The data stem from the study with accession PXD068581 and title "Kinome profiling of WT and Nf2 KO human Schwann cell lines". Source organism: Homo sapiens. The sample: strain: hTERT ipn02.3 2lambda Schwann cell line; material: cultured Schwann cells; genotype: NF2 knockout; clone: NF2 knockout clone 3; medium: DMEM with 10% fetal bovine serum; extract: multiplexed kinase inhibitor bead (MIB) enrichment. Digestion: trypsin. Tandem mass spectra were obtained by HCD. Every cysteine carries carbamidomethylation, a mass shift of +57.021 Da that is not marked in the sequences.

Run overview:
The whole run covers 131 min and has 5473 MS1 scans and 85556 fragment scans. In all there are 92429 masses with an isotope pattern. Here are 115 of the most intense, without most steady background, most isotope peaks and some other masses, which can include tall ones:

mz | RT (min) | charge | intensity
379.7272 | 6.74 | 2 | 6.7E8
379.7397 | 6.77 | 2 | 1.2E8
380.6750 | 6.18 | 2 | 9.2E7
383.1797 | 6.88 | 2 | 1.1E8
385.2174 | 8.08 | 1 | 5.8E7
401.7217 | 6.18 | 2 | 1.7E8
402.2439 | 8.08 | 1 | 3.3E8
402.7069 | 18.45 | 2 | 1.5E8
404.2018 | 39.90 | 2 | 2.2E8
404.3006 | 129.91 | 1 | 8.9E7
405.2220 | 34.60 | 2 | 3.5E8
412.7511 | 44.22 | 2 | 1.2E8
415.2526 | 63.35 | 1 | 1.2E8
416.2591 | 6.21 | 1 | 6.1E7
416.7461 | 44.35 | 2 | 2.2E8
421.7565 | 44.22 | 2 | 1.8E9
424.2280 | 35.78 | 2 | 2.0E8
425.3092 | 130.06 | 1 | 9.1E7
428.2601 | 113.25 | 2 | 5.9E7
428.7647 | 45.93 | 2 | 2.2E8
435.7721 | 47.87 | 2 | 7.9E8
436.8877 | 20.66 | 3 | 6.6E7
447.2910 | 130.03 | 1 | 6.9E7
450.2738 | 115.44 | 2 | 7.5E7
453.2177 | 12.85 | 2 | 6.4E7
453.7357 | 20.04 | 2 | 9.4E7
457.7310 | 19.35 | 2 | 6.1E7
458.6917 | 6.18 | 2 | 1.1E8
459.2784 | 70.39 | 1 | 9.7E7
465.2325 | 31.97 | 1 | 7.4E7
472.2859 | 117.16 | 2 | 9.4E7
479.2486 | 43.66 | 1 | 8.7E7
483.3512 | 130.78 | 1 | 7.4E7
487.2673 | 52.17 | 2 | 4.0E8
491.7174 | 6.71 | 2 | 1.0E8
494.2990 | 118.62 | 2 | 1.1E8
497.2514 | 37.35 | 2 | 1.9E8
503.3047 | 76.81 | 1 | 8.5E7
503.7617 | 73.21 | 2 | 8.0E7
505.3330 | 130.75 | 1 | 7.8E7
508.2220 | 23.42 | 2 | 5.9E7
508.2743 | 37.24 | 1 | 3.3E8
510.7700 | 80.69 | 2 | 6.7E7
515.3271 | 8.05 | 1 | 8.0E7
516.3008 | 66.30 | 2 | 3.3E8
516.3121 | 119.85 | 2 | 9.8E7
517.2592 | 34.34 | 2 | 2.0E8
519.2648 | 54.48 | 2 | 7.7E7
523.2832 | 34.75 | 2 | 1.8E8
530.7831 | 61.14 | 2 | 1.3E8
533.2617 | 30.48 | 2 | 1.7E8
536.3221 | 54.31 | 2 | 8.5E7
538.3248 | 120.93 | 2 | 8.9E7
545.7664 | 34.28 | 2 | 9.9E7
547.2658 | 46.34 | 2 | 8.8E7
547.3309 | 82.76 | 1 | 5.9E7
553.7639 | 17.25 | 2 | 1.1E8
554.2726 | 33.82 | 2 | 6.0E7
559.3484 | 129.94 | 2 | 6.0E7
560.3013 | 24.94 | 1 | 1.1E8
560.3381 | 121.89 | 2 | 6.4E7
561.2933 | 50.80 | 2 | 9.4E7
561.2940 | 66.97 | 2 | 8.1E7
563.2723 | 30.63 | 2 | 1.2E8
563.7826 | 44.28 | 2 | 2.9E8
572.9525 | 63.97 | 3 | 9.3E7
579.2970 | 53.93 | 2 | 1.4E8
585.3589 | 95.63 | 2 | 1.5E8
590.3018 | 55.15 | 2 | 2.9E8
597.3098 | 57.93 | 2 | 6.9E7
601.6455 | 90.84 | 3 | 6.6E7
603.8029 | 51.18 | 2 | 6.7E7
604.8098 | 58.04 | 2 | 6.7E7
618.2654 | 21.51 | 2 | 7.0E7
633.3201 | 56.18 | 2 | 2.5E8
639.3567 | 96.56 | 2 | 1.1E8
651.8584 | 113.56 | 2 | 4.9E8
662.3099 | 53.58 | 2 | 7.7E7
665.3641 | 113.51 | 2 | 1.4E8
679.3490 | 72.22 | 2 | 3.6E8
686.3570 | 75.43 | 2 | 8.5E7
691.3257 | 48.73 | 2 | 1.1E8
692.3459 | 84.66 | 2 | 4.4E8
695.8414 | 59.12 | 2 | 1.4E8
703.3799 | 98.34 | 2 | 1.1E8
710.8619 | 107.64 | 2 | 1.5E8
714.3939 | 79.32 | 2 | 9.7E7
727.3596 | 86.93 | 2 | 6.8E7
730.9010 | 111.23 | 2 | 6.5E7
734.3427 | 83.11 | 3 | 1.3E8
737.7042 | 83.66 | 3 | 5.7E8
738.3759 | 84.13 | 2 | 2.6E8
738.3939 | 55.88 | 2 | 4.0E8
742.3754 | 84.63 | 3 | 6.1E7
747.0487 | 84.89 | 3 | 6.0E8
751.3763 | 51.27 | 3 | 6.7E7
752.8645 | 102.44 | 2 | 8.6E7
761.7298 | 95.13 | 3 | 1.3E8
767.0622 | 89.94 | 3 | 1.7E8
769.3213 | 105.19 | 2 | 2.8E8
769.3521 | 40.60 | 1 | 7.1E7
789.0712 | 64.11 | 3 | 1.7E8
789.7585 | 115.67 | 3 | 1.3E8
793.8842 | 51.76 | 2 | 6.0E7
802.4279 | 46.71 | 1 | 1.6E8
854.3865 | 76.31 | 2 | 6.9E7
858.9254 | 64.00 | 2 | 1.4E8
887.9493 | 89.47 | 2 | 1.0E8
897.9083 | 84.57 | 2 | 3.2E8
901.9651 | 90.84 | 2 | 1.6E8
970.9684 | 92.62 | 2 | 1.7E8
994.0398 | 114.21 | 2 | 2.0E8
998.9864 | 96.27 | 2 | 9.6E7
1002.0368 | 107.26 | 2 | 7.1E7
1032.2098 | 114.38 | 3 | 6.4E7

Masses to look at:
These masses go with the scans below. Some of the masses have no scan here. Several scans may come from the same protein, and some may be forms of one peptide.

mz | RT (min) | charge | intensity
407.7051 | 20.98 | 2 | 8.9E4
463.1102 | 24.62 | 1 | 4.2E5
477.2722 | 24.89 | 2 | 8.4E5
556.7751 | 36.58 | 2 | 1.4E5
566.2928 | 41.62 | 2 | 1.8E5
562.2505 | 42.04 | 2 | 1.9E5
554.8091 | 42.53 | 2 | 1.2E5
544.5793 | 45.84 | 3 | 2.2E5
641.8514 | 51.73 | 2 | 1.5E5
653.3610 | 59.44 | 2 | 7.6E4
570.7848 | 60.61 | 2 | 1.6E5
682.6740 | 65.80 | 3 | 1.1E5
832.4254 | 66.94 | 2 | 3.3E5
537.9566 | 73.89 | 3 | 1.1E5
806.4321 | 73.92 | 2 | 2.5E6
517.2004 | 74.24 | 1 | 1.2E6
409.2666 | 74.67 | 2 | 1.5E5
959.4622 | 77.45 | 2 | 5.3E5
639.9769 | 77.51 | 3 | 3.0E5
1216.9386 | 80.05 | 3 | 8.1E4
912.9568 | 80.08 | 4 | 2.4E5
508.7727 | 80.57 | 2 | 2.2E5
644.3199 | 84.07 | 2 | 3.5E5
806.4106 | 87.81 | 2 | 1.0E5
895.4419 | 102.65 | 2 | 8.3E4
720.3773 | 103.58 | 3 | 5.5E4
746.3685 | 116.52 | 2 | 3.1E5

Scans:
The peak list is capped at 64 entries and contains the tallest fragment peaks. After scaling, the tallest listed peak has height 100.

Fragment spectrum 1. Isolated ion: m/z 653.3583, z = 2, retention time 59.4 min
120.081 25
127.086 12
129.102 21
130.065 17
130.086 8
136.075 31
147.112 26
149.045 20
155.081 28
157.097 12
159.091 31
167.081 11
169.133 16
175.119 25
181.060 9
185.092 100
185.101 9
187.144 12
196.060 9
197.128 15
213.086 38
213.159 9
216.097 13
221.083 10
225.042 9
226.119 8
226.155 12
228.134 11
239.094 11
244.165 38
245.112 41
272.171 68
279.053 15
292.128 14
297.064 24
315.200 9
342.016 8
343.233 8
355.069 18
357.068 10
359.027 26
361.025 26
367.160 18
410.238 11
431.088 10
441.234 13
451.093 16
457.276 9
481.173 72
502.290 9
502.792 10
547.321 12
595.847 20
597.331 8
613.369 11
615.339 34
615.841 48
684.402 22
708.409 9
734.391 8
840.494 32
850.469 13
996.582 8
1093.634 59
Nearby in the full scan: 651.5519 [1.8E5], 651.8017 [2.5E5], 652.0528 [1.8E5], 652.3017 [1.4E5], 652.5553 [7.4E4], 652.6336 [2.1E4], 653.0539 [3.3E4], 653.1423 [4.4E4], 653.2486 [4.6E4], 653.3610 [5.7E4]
Peak identities: 129.102 = y1-H2O, 130.086 = y1-NH3, 147.112 = y1, 185.092 = a2, 213.086 = b2, 226.155 = y2-H2O, 228.134 = internal GVA, 244.165 = y2, 292.128 = b3-H2O, 315.200 = y3, 367.160 = b4, 410.238 = internal PGVGV, 457.276 = y5, 547.321 = y13^2, 595.847 = y14^2, 613.369 = y7, 684.402 = y8, 840.494 = y10, 996.582 = y12, 1093.634 = y13
Best candidate: DPPGVGVAGVAAAPK
Estimated confidence: confident, 99%

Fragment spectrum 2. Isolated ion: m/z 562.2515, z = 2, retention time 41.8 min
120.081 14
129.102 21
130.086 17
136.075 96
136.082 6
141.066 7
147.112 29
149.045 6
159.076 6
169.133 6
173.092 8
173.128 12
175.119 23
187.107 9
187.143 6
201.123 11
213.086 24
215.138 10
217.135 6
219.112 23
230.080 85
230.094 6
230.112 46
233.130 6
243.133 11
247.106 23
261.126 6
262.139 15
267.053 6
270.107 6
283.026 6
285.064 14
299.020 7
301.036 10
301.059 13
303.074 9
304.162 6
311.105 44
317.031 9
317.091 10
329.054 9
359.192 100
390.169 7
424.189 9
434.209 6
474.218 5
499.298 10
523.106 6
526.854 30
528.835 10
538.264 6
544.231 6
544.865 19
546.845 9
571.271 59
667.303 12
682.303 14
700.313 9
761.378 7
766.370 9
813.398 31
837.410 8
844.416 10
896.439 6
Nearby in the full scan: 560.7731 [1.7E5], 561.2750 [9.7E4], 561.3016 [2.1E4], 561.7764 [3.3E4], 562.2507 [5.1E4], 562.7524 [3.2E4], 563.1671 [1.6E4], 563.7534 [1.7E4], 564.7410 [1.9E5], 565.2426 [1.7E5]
Peak identities: 129.102 = y1-H2O, 130.086 = y1-NH3, 136.075 = Y immonium, 147.112 = y1, 247.106 = b2-CH4SO, 262.139 = y2, 311.105 = b2, 359.192 = y3, 390.169 = internal M(+15.99)LE, 424.189 = b3, 474.218 = y4, 571.271 = y5, 682.303 = y6-H2O, 700.313 = y6, 813.398 = y7, 896.439 = y8-CH4SO
Best candidate: YM(+15.99)LEPDPDK
Estimated confidence: confident, 99%

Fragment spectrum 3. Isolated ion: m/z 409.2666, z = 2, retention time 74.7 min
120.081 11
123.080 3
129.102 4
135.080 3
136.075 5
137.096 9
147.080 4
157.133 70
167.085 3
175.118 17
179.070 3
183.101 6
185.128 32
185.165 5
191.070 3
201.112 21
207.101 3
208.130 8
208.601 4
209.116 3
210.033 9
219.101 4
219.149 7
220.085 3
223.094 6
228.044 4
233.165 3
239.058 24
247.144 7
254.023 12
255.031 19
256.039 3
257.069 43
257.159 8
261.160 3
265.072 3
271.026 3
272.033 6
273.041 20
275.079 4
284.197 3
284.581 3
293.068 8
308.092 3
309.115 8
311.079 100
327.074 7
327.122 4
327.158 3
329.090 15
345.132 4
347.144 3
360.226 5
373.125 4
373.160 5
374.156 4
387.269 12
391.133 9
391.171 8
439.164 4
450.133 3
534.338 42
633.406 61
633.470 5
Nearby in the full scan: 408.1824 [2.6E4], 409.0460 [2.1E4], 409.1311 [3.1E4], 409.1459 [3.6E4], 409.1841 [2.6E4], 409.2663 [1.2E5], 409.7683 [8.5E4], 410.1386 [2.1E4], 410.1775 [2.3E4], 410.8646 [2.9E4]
Peak identities: 120.081 = F immonium, 157.133 = a2, 175.118 = y1, 185.128 = b2, 257.159 = y2-NH3, 284.197 = b3, 360.226 = internal IVF, 387.269 = y3, 534.338 = y4, 633.406 = y5
Best candidate: AIVFLVR
Estimated confidence: fairly confident, 85%

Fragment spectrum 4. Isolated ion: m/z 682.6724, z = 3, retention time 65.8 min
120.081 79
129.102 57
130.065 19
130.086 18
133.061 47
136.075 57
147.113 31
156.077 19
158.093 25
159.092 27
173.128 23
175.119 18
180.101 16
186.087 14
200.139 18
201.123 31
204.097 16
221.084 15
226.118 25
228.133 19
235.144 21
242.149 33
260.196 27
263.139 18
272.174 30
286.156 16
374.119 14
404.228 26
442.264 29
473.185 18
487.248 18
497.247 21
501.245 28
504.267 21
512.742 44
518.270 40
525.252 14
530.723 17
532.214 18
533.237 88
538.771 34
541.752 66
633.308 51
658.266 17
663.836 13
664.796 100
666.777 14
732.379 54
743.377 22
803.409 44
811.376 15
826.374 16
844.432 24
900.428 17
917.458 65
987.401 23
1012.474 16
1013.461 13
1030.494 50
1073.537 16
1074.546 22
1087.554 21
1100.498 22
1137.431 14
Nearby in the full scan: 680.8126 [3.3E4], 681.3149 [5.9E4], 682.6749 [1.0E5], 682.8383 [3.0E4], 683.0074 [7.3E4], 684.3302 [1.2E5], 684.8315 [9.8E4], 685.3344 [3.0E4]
Peak identities: 120.081 = F immonium, 129.102 = y1-H2O, 130.086 = y1-NH3, 147.113 = y1, 260.196 = y2, 374.119 = internal EDE, 404.228 = b3, 473.185 = internal VEDE, 501.245 = b4-NH3, 504.267 = y4, 518.270 = b4, 633.308 = y5, 732.379 = y6, 743.377 = b6, 803.409 = y7, 844.432 = b7, 900.428 = y8-NH3, 917.458 = y8, 1012.474 = b9-H2O, 1013.461 = b9-NH3, 1030.494 = b9, 1073.537 = y10
Best candidate: KFQNPQTEGVNAVEDEIK
Estimated confidence: confident, 99%

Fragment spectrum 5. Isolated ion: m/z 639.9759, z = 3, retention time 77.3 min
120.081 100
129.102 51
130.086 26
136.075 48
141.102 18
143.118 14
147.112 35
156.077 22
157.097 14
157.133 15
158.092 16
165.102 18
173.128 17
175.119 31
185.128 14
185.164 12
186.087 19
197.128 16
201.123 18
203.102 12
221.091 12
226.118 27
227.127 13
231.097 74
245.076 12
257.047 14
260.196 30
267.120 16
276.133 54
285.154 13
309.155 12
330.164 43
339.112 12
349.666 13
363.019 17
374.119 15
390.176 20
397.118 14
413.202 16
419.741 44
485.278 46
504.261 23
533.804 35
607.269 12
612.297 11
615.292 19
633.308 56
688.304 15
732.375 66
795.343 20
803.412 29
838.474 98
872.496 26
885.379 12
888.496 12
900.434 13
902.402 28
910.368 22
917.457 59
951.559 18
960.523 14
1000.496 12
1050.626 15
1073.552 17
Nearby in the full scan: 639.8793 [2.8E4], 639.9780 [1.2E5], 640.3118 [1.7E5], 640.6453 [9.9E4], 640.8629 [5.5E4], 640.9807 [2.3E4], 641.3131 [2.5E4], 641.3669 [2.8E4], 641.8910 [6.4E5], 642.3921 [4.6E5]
Compared with scan 4, this peptide measures about 128.09 Da lighter. Shared peaks include scan 4's y1, y2, y4, y5, y6, y7, y8 and y10. Shifted by that mass: that scan's b3 to 276.133 (b2 here), b4 to 390.176 (b3 here), b6 to 615.292 (b5 here), b9 to 902.402 (b8 here).
Peak identities: 120.081 = F immonium, 129.102 = y1-H2O, 130.086 = y1-NH3, 147.112 = y1, 260.196 = y2, 276.133 = b2, 285.154 = internal VNA, 374.119 = internal EDE, 390.176 = b3, 504.261 = y4, 612.297 = internal PQTEGV, 615.292 = b5, 633.308 = y5, 732.375 = y6, 803.412 = y7, 885.379 = b8-NH3, 900.434 = y8-NH3, 902.402 = b8, 917.457 = y8, 1073.552 = y10
Best candidate: FQNPQTEGVNAVEDEIK
Estimated confidence: confident, 99%

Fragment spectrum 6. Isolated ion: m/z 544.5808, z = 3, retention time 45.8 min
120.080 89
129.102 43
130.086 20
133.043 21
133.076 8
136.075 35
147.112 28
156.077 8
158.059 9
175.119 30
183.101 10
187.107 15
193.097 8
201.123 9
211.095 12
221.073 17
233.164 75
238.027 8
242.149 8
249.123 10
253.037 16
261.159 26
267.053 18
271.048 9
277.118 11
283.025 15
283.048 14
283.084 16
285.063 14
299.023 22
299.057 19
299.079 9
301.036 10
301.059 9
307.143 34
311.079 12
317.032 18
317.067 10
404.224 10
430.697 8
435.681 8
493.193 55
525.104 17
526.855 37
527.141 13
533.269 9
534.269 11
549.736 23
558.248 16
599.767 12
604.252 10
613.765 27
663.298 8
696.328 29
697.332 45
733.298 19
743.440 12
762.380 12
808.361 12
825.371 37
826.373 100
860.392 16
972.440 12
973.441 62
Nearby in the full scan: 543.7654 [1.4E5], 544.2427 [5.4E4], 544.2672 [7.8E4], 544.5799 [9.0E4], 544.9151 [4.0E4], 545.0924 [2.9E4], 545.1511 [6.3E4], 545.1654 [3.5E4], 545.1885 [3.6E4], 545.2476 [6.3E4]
Peak identities: 120.080 = F immonium, 129.102 = y1-H2O, 130.086 = y1-NH3, 133.043 = C(cam) immonium, 147.112 = y1, 307.143 = y2, 435.681 = b7^2, 493.193 = b8^2, 534.269 = y4, 549.736 = b9^2, 604.252 = b5-H2O, 613.765 = b10^2, 663.298 = b11^2, 733.298 = b6, 762.380 = y6
Best candidate: M(+15.99)FVNNE(-18.01)HDLQVCK
Estimated confidence: leaning, 75%

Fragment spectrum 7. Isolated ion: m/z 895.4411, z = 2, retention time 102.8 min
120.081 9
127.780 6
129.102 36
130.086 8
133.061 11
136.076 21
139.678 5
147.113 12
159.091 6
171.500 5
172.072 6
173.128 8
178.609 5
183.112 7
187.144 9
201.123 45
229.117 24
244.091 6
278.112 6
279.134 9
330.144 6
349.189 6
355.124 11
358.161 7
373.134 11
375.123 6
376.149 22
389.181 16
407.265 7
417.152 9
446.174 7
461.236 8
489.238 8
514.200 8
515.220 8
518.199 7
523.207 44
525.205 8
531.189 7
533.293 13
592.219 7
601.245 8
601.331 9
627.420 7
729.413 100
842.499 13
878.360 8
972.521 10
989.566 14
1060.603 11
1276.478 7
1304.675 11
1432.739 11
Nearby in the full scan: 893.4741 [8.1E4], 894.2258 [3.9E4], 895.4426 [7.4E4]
Peak identities: 120.081 = F immonium, 129.102 = y1-H2O, 130.086 = y1-NH3, 147.113 = y1, 201.123 = a2, 229.117 = b2, 244.091 = internal QD, 355.124 = internal EQD-H2O, 358.161 = b3, 373.134 = internal EQD, 461.236 = internal EAFI, 533.293 = y5, 601.245 = b5, 729.413 = y7, 842.499 = y8, 989.566 = y9, 1060.603 = y10, 1304.675 = y12, 1432.739 = y13
Best candidate: DLEQDEAFIPVGESLK
Estimated confidence: confident, 99%

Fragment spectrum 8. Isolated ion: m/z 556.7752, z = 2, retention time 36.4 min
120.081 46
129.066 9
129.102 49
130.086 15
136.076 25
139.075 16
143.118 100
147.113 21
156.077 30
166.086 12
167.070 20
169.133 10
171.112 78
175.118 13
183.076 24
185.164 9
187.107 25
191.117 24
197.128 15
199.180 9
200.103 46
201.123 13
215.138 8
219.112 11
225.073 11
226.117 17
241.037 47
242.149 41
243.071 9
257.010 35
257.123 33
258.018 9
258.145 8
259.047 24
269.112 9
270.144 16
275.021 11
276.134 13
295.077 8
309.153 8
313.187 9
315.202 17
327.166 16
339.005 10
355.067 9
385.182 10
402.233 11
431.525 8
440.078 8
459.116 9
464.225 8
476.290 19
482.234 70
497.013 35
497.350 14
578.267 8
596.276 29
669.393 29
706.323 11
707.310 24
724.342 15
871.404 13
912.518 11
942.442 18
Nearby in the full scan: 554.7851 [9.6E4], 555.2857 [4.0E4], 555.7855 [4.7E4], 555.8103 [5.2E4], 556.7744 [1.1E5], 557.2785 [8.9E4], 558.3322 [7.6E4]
Peak identities: 120.081 = F immonium, 143.118 = a2, 156.077 = y1, 171.112 = b2, 242.149 = b3, 257.123 = y2, 309.153 = internal PQT-H2O, 327.166 = internal PQT, 385.182 = y3, 464.225 = y4-H2O, 482.234 = y4, 578.267 = y5-H2O, 596.276 = y5, 706.323 = y6-H2O, 707.310 = y6-NH3, 724.342 = y6, 871.404 = y7, 942.442 = y8
Best candidate: AVAFQNPQTH
Estimated confidence: confident, 99%

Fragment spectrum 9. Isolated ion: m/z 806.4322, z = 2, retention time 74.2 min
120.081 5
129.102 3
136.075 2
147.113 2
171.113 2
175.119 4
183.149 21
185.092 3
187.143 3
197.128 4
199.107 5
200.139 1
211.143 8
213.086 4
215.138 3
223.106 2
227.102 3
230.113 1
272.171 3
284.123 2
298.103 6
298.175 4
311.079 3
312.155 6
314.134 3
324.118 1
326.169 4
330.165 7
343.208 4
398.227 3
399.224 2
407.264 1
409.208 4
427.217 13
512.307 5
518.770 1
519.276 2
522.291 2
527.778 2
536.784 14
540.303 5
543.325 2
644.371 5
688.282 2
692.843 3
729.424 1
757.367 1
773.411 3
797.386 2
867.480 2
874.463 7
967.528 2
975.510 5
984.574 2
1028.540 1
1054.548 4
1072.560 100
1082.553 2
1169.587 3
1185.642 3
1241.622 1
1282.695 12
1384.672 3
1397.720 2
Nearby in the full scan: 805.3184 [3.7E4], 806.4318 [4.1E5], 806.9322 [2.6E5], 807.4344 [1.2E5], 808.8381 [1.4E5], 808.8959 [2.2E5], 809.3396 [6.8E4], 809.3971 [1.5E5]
Peak identities: 171.113 = internal PT-CO, 175.119 = y1, 183.149 = internal PI-CO, 185.092 = internal DP-CO, 187.143 = a2, 197.128 = b2-H2O, 199.107 = internal PT, 211.143 = internal PI, 213.086 = internal DP, 215.138 = b2, 272.171 = y2, 312.155 = b3-H2O, 314.134 = internal TDP, 326.169 = internal DPI, 330.165 = b3, 343.208 = y3, 399.224 = a4, 409.208 = b4-H2O, 427.217 = b4, 512.307 = a5, 522.291 = b5-H2O, 527.778 = y10-H2O^2, 536.784 = y10^2, 540.303 = b5, 543.325 = y5, 644.371 = y6, 773.411 = y7, 874.463 = y8, 975.510 = y9, 1054.548 = y10-H2O, 1072.560 = y10, 1185.642 = y11, 1282.695 = y12, 1397.720 = y13
Best candidate: LTDPIPTTETSIAPR
Estimated confidence: confident, 99%

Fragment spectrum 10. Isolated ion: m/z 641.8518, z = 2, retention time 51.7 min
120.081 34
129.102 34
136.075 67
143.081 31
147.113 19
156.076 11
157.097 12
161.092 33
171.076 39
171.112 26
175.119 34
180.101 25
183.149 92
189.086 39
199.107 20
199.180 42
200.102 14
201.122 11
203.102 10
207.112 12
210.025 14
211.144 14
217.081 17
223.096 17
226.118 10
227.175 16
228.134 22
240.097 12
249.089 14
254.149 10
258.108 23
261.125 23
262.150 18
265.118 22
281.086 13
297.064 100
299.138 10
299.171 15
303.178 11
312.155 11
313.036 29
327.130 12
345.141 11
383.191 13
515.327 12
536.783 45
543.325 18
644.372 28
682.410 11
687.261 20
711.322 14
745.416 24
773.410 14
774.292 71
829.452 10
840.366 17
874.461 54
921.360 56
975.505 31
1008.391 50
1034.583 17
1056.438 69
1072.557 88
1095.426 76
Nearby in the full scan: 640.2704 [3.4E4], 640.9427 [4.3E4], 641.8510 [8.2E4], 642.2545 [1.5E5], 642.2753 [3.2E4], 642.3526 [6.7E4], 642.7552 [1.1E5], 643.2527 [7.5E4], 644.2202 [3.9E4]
Against scan 9, the neutral mass is about 329.16 Da lighter. Shared peaks include scan 9's y1, y5, y6, y7, y8, y9, y10 and y10^2. Shifted by that mass: that scan's b5 to 211.144 (b2 here).
Peak identities: 175.119 = y1, 183.149 = a2, 211.144 = b2, 536.783 = y10^2, 543.325 = y5, 644.372 = y6, 773.410 = y7, 874.461 = y8, 975.505 = y9, 1072.557 = y10
Best candidate: PIPTTETSIAPR
Estimated confidence: confident, 99%

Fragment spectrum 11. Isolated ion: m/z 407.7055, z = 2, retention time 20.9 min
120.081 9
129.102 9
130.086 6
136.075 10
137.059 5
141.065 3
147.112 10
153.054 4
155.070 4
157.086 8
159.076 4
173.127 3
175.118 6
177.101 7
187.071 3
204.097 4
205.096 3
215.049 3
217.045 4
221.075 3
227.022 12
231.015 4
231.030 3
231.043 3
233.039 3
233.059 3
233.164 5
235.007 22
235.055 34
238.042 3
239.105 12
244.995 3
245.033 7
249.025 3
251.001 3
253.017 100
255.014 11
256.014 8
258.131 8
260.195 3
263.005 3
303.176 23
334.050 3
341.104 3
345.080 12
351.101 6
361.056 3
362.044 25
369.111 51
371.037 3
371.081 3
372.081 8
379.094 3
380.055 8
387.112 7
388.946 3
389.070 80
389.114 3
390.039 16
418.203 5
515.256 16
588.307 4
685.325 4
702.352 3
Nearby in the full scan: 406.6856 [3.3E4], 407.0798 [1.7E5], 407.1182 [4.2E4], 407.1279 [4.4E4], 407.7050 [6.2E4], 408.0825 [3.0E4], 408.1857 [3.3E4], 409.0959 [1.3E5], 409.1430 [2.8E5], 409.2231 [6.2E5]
Peak identities: 159.076 = a2, 175.118 = y1, 187.071 = b2, 258.131 = y4^2, 303.176 = y2, 418.203 = y3, 515.256 = y4
Best candidate: ADLPDQR
Estimated confidence: fairly confident, 90%

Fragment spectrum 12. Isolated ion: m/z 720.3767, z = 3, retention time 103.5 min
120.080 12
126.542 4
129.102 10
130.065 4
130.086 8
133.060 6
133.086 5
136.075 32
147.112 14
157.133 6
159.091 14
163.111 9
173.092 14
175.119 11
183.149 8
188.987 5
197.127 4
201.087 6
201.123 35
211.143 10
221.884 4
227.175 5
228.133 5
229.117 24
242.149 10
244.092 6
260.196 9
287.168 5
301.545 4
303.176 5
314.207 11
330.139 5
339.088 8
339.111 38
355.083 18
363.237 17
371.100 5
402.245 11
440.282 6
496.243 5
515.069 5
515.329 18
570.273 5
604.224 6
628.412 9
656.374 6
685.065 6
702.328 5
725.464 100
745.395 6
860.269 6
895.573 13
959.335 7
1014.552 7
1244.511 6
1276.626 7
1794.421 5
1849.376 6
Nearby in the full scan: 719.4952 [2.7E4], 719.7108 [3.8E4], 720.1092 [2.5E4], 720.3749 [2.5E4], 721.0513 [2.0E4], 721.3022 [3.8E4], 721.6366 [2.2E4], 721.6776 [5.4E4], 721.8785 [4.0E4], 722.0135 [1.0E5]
Peak identities: 175.119 = y1, 201.123 = a2, 229.117 = b2, 303.176 = y2, 314.207 = a3, 363.237 = y6^2, 402.245 = y3, 515.329 = y4, 628.412 = y5, 725.464 = y6, 895.573 = y8
Best candidate: DLIDQSQSSGSGSGLPLLVQR at M+2
Estimated confidence: fairly confident, 90%

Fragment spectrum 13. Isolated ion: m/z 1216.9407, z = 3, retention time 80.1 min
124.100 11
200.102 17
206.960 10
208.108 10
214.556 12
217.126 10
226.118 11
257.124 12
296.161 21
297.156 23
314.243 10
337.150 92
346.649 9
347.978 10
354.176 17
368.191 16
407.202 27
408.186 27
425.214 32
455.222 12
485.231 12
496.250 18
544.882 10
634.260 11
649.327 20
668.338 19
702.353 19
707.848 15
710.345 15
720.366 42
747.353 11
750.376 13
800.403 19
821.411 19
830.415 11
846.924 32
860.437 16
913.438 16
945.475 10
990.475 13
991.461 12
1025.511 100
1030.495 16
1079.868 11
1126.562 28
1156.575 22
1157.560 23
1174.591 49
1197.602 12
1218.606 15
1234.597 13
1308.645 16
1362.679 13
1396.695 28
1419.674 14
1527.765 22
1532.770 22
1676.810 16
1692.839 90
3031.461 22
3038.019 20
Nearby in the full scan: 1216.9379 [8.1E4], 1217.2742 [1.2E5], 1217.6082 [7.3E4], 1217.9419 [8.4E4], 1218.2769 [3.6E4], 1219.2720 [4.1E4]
Peak identities: 200.102 = internal QA, 208.108 = b2-H2O, 226.118 = b2, 257.124 = internal QQ, 296.161 = internal PPT, 297.156 = internal PQA, 337.150 = b3-NH3, 354.176 = b3, 368.191 = internal PAQA, 407.202 = b4-H2O, 408.186 = b4-NH3, 425.214 = b4, 455.222 = internal TPQQ, 485.231 = internal PSTQA, 496.250 = internal PAQAQ, 649.327 = internal PPTPQQ, 702.353 = b7-H2O, 720.366 = b7, 747.353 = internal PQHQQQ, 800.403 = y6, 846.924 = y15^2, 945.475 = b9, 1025.511 = y8, 1126.562 = y9, 1156.575 = b11-H2O, 1157.560 = b11-NH3, 1174.591 = b11, 1197.602 = y10, 1396.695 = y12, 1676.810 = b32-H2O^2, 1692.839 = y15
Best candidate: QPQAPPTPQQTPSTQAQGLPAQAQATPQHQQQLF
Estimated confidence: fairly confident, 90%

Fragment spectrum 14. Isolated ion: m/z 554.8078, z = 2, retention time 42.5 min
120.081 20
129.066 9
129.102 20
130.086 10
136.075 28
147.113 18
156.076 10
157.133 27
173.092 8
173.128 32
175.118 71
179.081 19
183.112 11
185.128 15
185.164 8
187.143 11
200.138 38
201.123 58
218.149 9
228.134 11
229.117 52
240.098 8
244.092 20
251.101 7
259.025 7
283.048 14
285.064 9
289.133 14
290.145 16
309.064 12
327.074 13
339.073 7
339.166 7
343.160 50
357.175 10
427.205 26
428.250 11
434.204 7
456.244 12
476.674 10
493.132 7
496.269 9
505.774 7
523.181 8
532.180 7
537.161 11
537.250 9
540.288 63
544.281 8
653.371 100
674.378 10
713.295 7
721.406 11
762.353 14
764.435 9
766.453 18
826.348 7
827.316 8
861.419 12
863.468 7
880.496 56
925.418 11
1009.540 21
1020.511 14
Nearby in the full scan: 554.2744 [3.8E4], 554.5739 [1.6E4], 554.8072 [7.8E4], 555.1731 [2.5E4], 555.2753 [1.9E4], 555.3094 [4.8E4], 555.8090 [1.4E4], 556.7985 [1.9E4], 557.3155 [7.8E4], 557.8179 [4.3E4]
Peak identities: 175.118 = y1, 200.138 = internal NI-CO, 201.123 = a2, 228.134 = internal NI, 229.117 = b2, 244.092 = internal EN, 290.145 = y2, 339.166 = internal ENI-H2O, 343.160 = b3, 357.175 = internal ENI, 427.205 = y3, 428.250 = a4, 456.244 = b4, 496.269 = y8-H2O^2, 540.288 = y4, 653.371 = y5, 766.453 = y6, 863.468 = y7-NH3, 880.496 = y7, 1009.540 = y8
Best candidate: VENILLHDR
Estimated confidence: confident, 99%

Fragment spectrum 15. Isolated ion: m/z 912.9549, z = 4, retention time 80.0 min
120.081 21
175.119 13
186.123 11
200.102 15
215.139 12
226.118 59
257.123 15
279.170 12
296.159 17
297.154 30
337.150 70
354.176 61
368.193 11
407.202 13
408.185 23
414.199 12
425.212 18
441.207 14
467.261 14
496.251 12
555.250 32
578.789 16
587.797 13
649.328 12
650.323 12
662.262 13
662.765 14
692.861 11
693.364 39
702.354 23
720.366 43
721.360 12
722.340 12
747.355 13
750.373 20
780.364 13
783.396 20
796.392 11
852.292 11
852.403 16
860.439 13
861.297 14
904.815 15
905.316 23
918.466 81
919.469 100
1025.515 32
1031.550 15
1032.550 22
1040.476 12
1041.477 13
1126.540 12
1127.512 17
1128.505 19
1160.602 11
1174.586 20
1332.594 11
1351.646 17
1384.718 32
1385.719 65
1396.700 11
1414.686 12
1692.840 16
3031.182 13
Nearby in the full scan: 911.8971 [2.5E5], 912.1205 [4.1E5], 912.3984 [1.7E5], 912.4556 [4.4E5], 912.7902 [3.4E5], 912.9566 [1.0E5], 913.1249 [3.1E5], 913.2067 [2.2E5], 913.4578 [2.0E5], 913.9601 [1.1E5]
Same neutral mass as scan 13, in a different charge state and at about the same time. Shared peaks include that scan's b2, b3, b4, b7, b11, y8, y12 and y15.
Peak identities: 120.081 = F immonium, 226.118 = b2, 257.123 = internal AQG, 279.170 = y2, 296.159 = internal PPT, 297.154 = internal PQA, 337.150 = b3-NH3, 354.176 = b3, 368.193 = internal PAQA, 407.202 = b4-H2O, 408.185 = b4-NH3, 414.199 = internal QTPS, 425.212 = b4, 496.251 = internal PAQAQ, 649.328 = internal PPTPQQ, 702.354 = b7-H2O, 720.366 = b7, 747.355 = internal PQHQQQ, 1025.515 = y8, 1174.586 = b11, 1396.700 = y12, 1692.840 = y15
Best candidate: QPQAPPTPQQTPSTQAQGLPAQAQATPQHQQQLF
Estimated confidence: fairly confident, 90%

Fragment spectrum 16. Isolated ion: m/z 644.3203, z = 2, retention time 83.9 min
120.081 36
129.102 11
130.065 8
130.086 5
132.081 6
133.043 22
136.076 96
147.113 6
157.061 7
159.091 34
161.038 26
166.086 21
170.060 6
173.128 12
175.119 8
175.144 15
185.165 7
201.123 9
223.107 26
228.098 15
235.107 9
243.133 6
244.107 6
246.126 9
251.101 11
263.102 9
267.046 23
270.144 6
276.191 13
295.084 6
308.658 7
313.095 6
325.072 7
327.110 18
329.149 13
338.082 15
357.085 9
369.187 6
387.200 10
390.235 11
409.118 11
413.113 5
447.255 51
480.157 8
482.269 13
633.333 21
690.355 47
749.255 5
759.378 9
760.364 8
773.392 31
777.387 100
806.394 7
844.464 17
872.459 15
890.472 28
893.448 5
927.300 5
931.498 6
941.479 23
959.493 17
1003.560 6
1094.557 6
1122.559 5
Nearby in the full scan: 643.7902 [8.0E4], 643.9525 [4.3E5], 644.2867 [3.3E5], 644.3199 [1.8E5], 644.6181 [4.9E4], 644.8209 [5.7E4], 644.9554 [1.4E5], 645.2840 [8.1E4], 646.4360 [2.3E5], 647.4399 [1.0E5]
Peak identities: 120.081 = F immonium, 136.076 = Y immonium, 166.086 = y1, 329.149 = y2, 369.187 = b3, 387.200 = b6^2, 482.269 = b4, 773.392 = b6, 844.464 = a7, 872.459 = b7, 931.498 = a8, 941.479 = b8-H2O, 959.493 = b8, 1094.557 = a9, 1122.559 = b9
Best candidate: RPDIYQVSYF
Estimated confidence: confident, 99%

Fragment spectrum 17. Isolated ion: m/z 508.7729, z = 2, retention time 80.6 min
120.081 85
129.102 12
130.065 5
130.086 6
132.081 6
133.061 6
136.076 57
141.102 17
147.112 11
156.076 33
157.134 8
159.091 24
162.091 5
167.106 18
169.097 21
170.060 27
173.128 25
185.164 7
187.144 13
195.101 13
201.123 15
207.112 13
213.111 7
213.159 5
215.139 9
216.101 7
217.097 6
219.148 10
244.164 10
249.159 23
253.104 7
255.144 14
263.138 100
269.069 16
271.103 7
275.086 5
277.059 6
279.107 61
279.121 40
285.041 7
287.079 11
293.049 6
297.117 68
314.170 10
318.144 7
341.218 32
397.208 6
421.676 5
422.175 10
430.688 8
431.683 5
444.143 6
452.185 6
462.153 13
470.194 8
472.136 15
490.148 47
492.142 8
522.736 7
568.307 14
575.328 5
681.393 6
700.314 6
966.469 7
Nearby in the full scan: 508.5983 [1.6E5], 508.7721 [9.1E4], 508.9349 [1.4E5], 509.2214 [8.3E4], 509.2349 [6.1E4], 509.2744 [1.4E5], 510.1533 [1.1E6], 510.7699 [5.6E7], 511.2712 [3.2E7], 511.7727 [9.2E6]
Peak identities: 120.081 = F immonium, 156.076 = y1, 207.112 = a2, 217.097 = b2-H2O, 255.144 = y2, 318.144 = b3-H2O, 568.307 = y5, 681.393 = y6
Best candidate: FSTLAELVH
Estimated confidence: leaning, 75%

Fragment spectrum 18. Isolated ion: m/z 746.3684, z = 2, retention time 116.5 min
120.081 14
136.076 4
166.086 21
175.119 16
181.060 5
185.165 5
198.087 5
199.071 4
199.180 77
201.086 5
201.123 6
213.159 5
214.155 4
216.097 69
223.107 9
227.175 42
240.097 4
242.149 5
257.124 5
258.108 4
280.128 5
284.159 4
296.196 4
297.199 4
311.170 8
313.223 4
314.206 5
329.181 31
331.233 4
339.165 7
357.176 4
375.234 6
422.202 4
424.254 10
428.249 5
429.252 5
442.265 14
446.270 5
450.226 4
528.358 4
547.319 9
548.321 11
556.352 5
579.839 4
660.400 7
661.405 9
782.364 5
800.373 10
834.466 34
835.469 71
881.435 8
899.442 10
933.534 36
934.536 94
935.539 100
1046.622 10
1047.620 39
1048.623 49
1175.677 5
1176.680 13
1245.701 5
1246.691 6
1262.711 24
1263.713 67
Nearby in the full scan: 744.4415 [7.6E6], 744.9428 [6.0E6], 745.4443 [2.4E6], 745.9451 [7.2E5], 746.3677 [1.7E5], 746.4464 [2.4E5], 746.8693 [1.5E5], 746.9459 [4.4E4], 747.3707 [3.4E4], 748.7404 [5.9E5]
Peak identities: 120.081 = F immonium, 166.086 = y1, 223.107 = y2, 240.097 = b2-NH3, 257.124 = b2, 280.128 = y3, 339.165 = b3-NH3, 782.364 = b7-H2O, 800.373 = b7, 881.435 = b8-H2O, 899.442 = b8
Best candidate: QQVTVDEVLAEGGF
Estimated confidence: leaning, 80%

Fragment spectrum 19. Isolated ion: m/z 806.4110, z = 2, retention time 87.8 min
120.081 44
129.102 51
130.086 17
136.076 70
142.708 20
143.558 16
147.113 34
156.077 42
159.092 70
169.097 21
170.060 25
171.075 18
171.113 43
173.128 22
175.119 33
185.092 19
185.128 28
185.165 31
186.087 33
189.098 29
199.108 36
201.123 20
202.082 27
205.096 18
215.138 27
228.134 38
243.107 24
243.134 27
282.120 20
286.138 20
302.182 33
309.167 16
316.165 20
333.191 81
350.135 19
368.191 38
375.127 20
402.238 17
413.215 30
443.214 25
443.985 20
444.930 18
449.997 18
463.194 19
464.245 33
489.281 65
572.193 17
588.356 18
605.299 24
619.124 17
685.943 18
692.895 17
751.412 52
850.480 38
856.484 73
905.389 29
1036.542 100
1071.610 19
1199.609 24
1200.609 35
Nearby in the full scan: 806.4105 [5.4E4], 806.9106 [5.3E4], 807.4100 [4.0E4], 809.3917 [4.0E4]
Peak identities: 129.102 = y1-H2O, 130.086 = y1-NH3, 136.076 = Y immonium, 147.113 = y1, 159.092 = W immonium, 171.113 = b2, 228.134 = b3, 243.107 = internal GGQ, 286.138 = internal GEV, 316.165 = y2-NH3, 333.191 = y2, 350.135 = internal YGE, 413.215 = b5, 489.281 = y4, 751.412 = y6, 850.480 = y7, 1036.542 = y9, 1199.609 = y10, 1200.609 = y10 isotope
Best candidate: LGGGQYGEVYVGVWK
Estimated confidence: confident, 99%

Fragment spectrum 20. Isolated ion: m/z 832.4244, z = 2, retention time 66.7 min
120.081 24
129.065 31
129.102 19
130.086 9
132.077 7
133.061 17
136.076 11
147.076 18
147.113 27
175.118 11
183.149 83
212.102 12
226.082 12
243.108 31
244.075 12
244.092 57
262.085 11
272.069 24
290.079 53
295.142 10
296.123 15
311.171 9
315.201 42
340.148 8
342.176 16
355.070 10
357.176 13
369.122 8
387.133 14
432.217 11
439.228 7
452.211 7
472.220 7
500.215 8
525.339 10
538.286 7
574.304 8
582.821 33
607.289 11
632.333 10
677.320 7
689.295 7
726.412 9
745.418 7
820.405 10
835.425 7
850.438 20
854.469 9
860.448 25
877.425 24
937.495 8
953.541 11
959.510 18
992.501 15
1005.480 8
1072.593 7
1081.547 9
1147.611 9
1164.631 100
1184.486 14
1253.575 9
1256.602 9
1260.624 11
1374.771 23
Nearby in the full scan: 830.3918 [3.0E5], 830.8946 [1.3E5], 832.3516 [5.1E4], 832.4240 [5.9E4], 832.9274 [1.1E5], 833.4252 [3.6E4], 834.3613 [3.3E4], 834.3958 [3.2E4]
Peak identities: 129.102 = y1-H2O, 130.086 = y1-NH3, 147.113 = y1, 262.085 = a2, 272.069 = b2-H2O, 290.079 = b2, 311.171 = internal PNV, 315.201 = y3, 342.176 = internal NVQ, 369.122 = b3-H2O, 387.133 = b3, 439.228 = internal PNVQ, 472.220 = a4, 500.215 = b4, 525.339 = y5, 574.304 = y11-NH3^2, 582.821 = y11^2, 726.412 = y7, 854.469 = y8, 953.541 = y9, 1147.611 = y11-NH3, 1164.631 = y11, 1374.771 = y13
Best candidate: ECPIPNVQNSPIPAK
Estimated confidence: confident, 99%

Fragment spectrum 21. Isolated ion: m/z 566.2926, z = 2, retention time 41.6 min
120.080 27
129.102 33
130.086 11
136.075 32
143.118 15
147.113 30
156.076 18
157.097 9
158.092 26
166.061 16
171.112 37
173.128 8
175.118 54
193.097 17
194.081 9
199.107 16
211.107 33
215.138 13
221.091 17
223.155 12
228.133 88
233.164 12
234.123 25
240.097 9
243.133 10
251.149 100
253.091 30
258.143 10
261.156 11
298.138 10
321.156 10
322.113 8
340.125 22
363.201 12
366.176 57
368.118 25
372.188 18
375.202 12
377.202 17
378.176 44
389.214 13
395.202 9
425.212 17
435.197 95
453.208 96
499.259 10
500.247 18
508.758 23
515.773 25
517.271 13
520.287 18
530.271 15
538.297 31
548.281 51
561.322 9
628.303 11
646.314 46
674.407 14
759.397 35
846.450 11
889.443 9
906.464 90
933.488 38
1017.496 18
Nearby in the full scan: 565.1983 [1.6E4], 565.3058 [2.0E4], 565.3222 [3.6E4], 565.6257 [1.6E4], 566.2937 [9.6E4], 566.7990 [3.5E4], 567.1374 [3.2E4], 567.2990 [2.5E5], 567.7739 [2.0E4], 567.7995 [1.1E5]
Peak identities: 129.102 = y1-H2O, 130.086 = y1-NH3, 147.113 = y1, 171.112 = a2, 199.107 = b2, 258.143 = a3, 377.202 = y3, 515.773 = y10^2, 561.322 = y5, 674.407 = y6, 846.450 = y8, 933.488 = y9
Best candidate: TPSGDLAITEK
Estimated confidence: fairly confident, 90%

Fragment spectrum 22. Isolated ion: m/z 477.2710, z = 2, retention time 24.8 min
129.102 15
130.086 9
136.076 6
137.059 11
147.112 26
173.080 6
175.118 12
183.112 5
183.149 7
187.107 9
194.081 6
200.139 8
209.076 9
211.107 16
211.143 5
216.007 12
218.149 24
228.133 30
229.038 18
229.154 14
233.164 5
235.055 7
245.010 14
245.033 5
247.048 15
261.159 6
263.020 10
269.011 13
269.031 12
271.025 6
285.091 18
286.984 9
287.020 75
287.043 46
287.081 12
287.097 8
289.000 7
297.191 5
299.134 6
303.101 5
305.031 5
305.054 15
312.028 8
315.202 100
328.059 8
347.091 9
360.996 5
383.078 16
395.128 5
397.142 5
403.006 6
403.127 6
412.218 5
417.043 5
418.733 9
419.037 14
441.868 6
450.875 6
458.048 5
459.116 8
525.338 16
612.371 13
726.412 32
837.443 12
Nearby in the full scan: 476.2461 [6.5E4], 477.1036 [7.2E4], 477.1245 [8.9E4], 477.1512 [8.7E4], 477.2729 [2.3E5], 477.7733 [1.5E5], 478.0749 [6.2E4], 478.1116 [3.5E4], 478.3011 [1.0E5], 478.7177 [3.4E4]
Compared with scan 20, this peptide measures about 710.31 Da lighter. Recurring here: scan 20's y1, y3, y5 and y7.
Peak identities: 129.102 = y1-H2O, 130.086 = y1-NH3, 147.112 = y1, 200.139 = a2, 211.107 = b2-NH3, 218.149 = y2, 228.133 = b2, 297.191 = y3-H2O, 299.134 = internal NSP, 315.202 = y3, 412.218 = internal NSPI, 418.733 = y8-H2O^2, 525.338 = y5, 612.371 = y6, 726.412 = y7, 837.443 = y8-NH3
Best candidate: VQNSPIPAK
Estimated confidence: confident, 99%

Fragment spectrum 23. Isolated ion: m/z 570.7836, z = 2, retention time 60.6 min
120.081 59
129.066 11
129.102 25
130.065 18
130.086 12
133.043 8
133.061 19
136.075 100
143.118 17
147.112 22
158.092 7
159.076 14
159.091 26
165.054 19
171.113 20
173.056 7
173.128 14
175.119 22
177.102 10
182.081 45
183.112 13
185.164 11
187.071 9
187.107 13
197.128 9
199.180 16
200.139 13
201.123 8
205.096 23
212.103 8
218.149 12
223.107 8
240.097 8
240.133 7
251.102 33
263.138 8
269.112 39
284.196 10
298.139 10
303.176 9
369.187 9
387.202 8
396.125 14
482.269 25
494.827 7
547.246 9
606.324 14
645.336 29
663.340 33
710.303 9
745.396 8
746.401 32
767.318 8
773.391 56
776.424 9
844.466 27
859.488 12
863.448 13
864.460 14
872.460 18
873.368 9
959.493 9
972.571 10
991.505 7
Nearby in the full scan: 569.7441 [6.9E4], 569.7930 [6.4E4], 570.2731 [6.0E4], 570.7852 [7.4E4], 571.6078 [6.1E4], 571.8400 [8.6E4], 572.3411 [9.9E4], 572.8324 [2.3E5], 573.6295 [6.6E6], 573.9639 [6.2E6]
Relative to scan 16, the neutral mass is about 147.07 Da lighter. The peaks in common include scan 16's b3, b4, b6, b6^2, b7 and b8. Shifted by that mass: that scan's y2 to 182.081 (y1 here).
Peak identities: 136.075 = Y immonium, 182.081 = y1, 251.102 = y2-H2O, 269.112 = y2, 369.187 = b3, 387.202 = b6^2, 482.269 = b4, 645.336 = b5, 745.396 = a6, 773.391 = b6, 844.466 = a7, 872.460 = b7, 959.493 = b8
Best candidate: RPDIYQVSY
Estimated confidence: confident, 99%

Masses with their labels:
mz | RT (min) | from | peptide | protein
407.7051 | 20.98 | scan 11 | ADLPDQR | RAB27B
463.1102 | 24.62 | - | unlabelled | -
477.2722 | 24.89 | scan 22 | VQNSPIPAK | AAK1
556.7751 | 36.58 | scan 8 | AVAFQNPQTH | UQCRC2
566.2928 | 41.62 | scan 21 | TPSGDLAITEK | ABL2
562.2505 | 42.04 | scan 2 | YM(+15.99)LEPDPDK | AAK1
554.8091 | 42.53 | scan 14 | VENILLHDR | AAK1
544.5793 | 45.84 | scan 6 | M(+15.99)FVNNE(-18.01)HDLQVCK (uncertain) | AAK1, if the peptide is right
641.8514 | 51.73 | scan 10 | PIPTTETSIAPR | AAK1
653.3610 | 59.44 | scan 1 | DPPGVGVAGVAAAPK | ABL2
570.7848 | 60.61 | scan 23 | RPDIYQVSY | AAK1
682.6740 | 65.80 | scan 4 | KFQNPQTEGVNAVEDEIK | AAK1
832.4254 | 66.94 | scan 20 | ECPIPNVQNSPIPAK | AAK1
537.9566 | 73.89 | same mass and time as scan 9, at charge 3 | LTDPIPTTETSIAPR | AAK1
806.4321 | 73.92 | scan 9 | LTDPIPTTETSIAPR | AAK1
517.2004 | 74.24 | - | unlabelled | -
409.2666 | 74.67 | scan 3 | AIVFLVR | AAK1
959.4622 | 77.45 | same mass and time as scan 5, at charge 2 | FQNPQTEGVNAVEDEIK | AAK1
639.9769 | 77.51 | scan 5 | FQNPQTEGVNAVEDEIK | AAK1
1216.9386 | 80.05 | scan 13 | QPQAPPTPQQTPSTQAQGLPAQAQATPQHQQQLF | AAK1
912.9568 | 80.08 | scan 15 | QPQAPPTPQQTPSTQAQGLPAQAQATPQHQQQLF | AAK1
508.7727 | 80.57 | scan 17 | FSTLAELVH (uncertain) | ABL2, if the peptide is right
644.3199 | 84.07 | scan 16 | RPDIYQVSYF | AAK1
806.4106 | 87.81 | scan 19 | LGGGQYGEVYVGVWK | ABL2
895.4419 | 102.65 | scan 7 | DLEQDEAFIPVGESLK | BMPR1A
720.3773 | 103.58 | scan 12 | DLIDQSQSSGSGSGLPLLVQR at M+2 | BMPR1A
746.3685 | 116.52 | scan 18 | QQVTVDEVLAEGGF (uncertain) | AAK1, if the peptide is right

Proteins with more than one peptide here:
- Scans 1, 19 and 21: 3 peptides of Tyrosine-protein kinase ABL2 (ABL2, P42684). These scans cover residues 294-308 and 864-889 of its 1182 residues. Scan 17 may belong here too.
- Scans 2, 3, 4, 5, 9, 10, 13, 14, 15, 16, 20, 22 and 23: 12 peptides of AP2-associated protein kinase 1 (AAK1, Q2M2I8). These scans cover residues 58-64, 179-187, 201-218, 292-310, 318-332, 353-367 and 435-468 of its 961 residues. Scans 6 and 18 may belong here too.
- Scans 7 and 12: 2 peptides of Bone morphogenetic protein receptor type-1A (BMPR1A, P36894). These scans cover residues 192-228 of its 532 residues.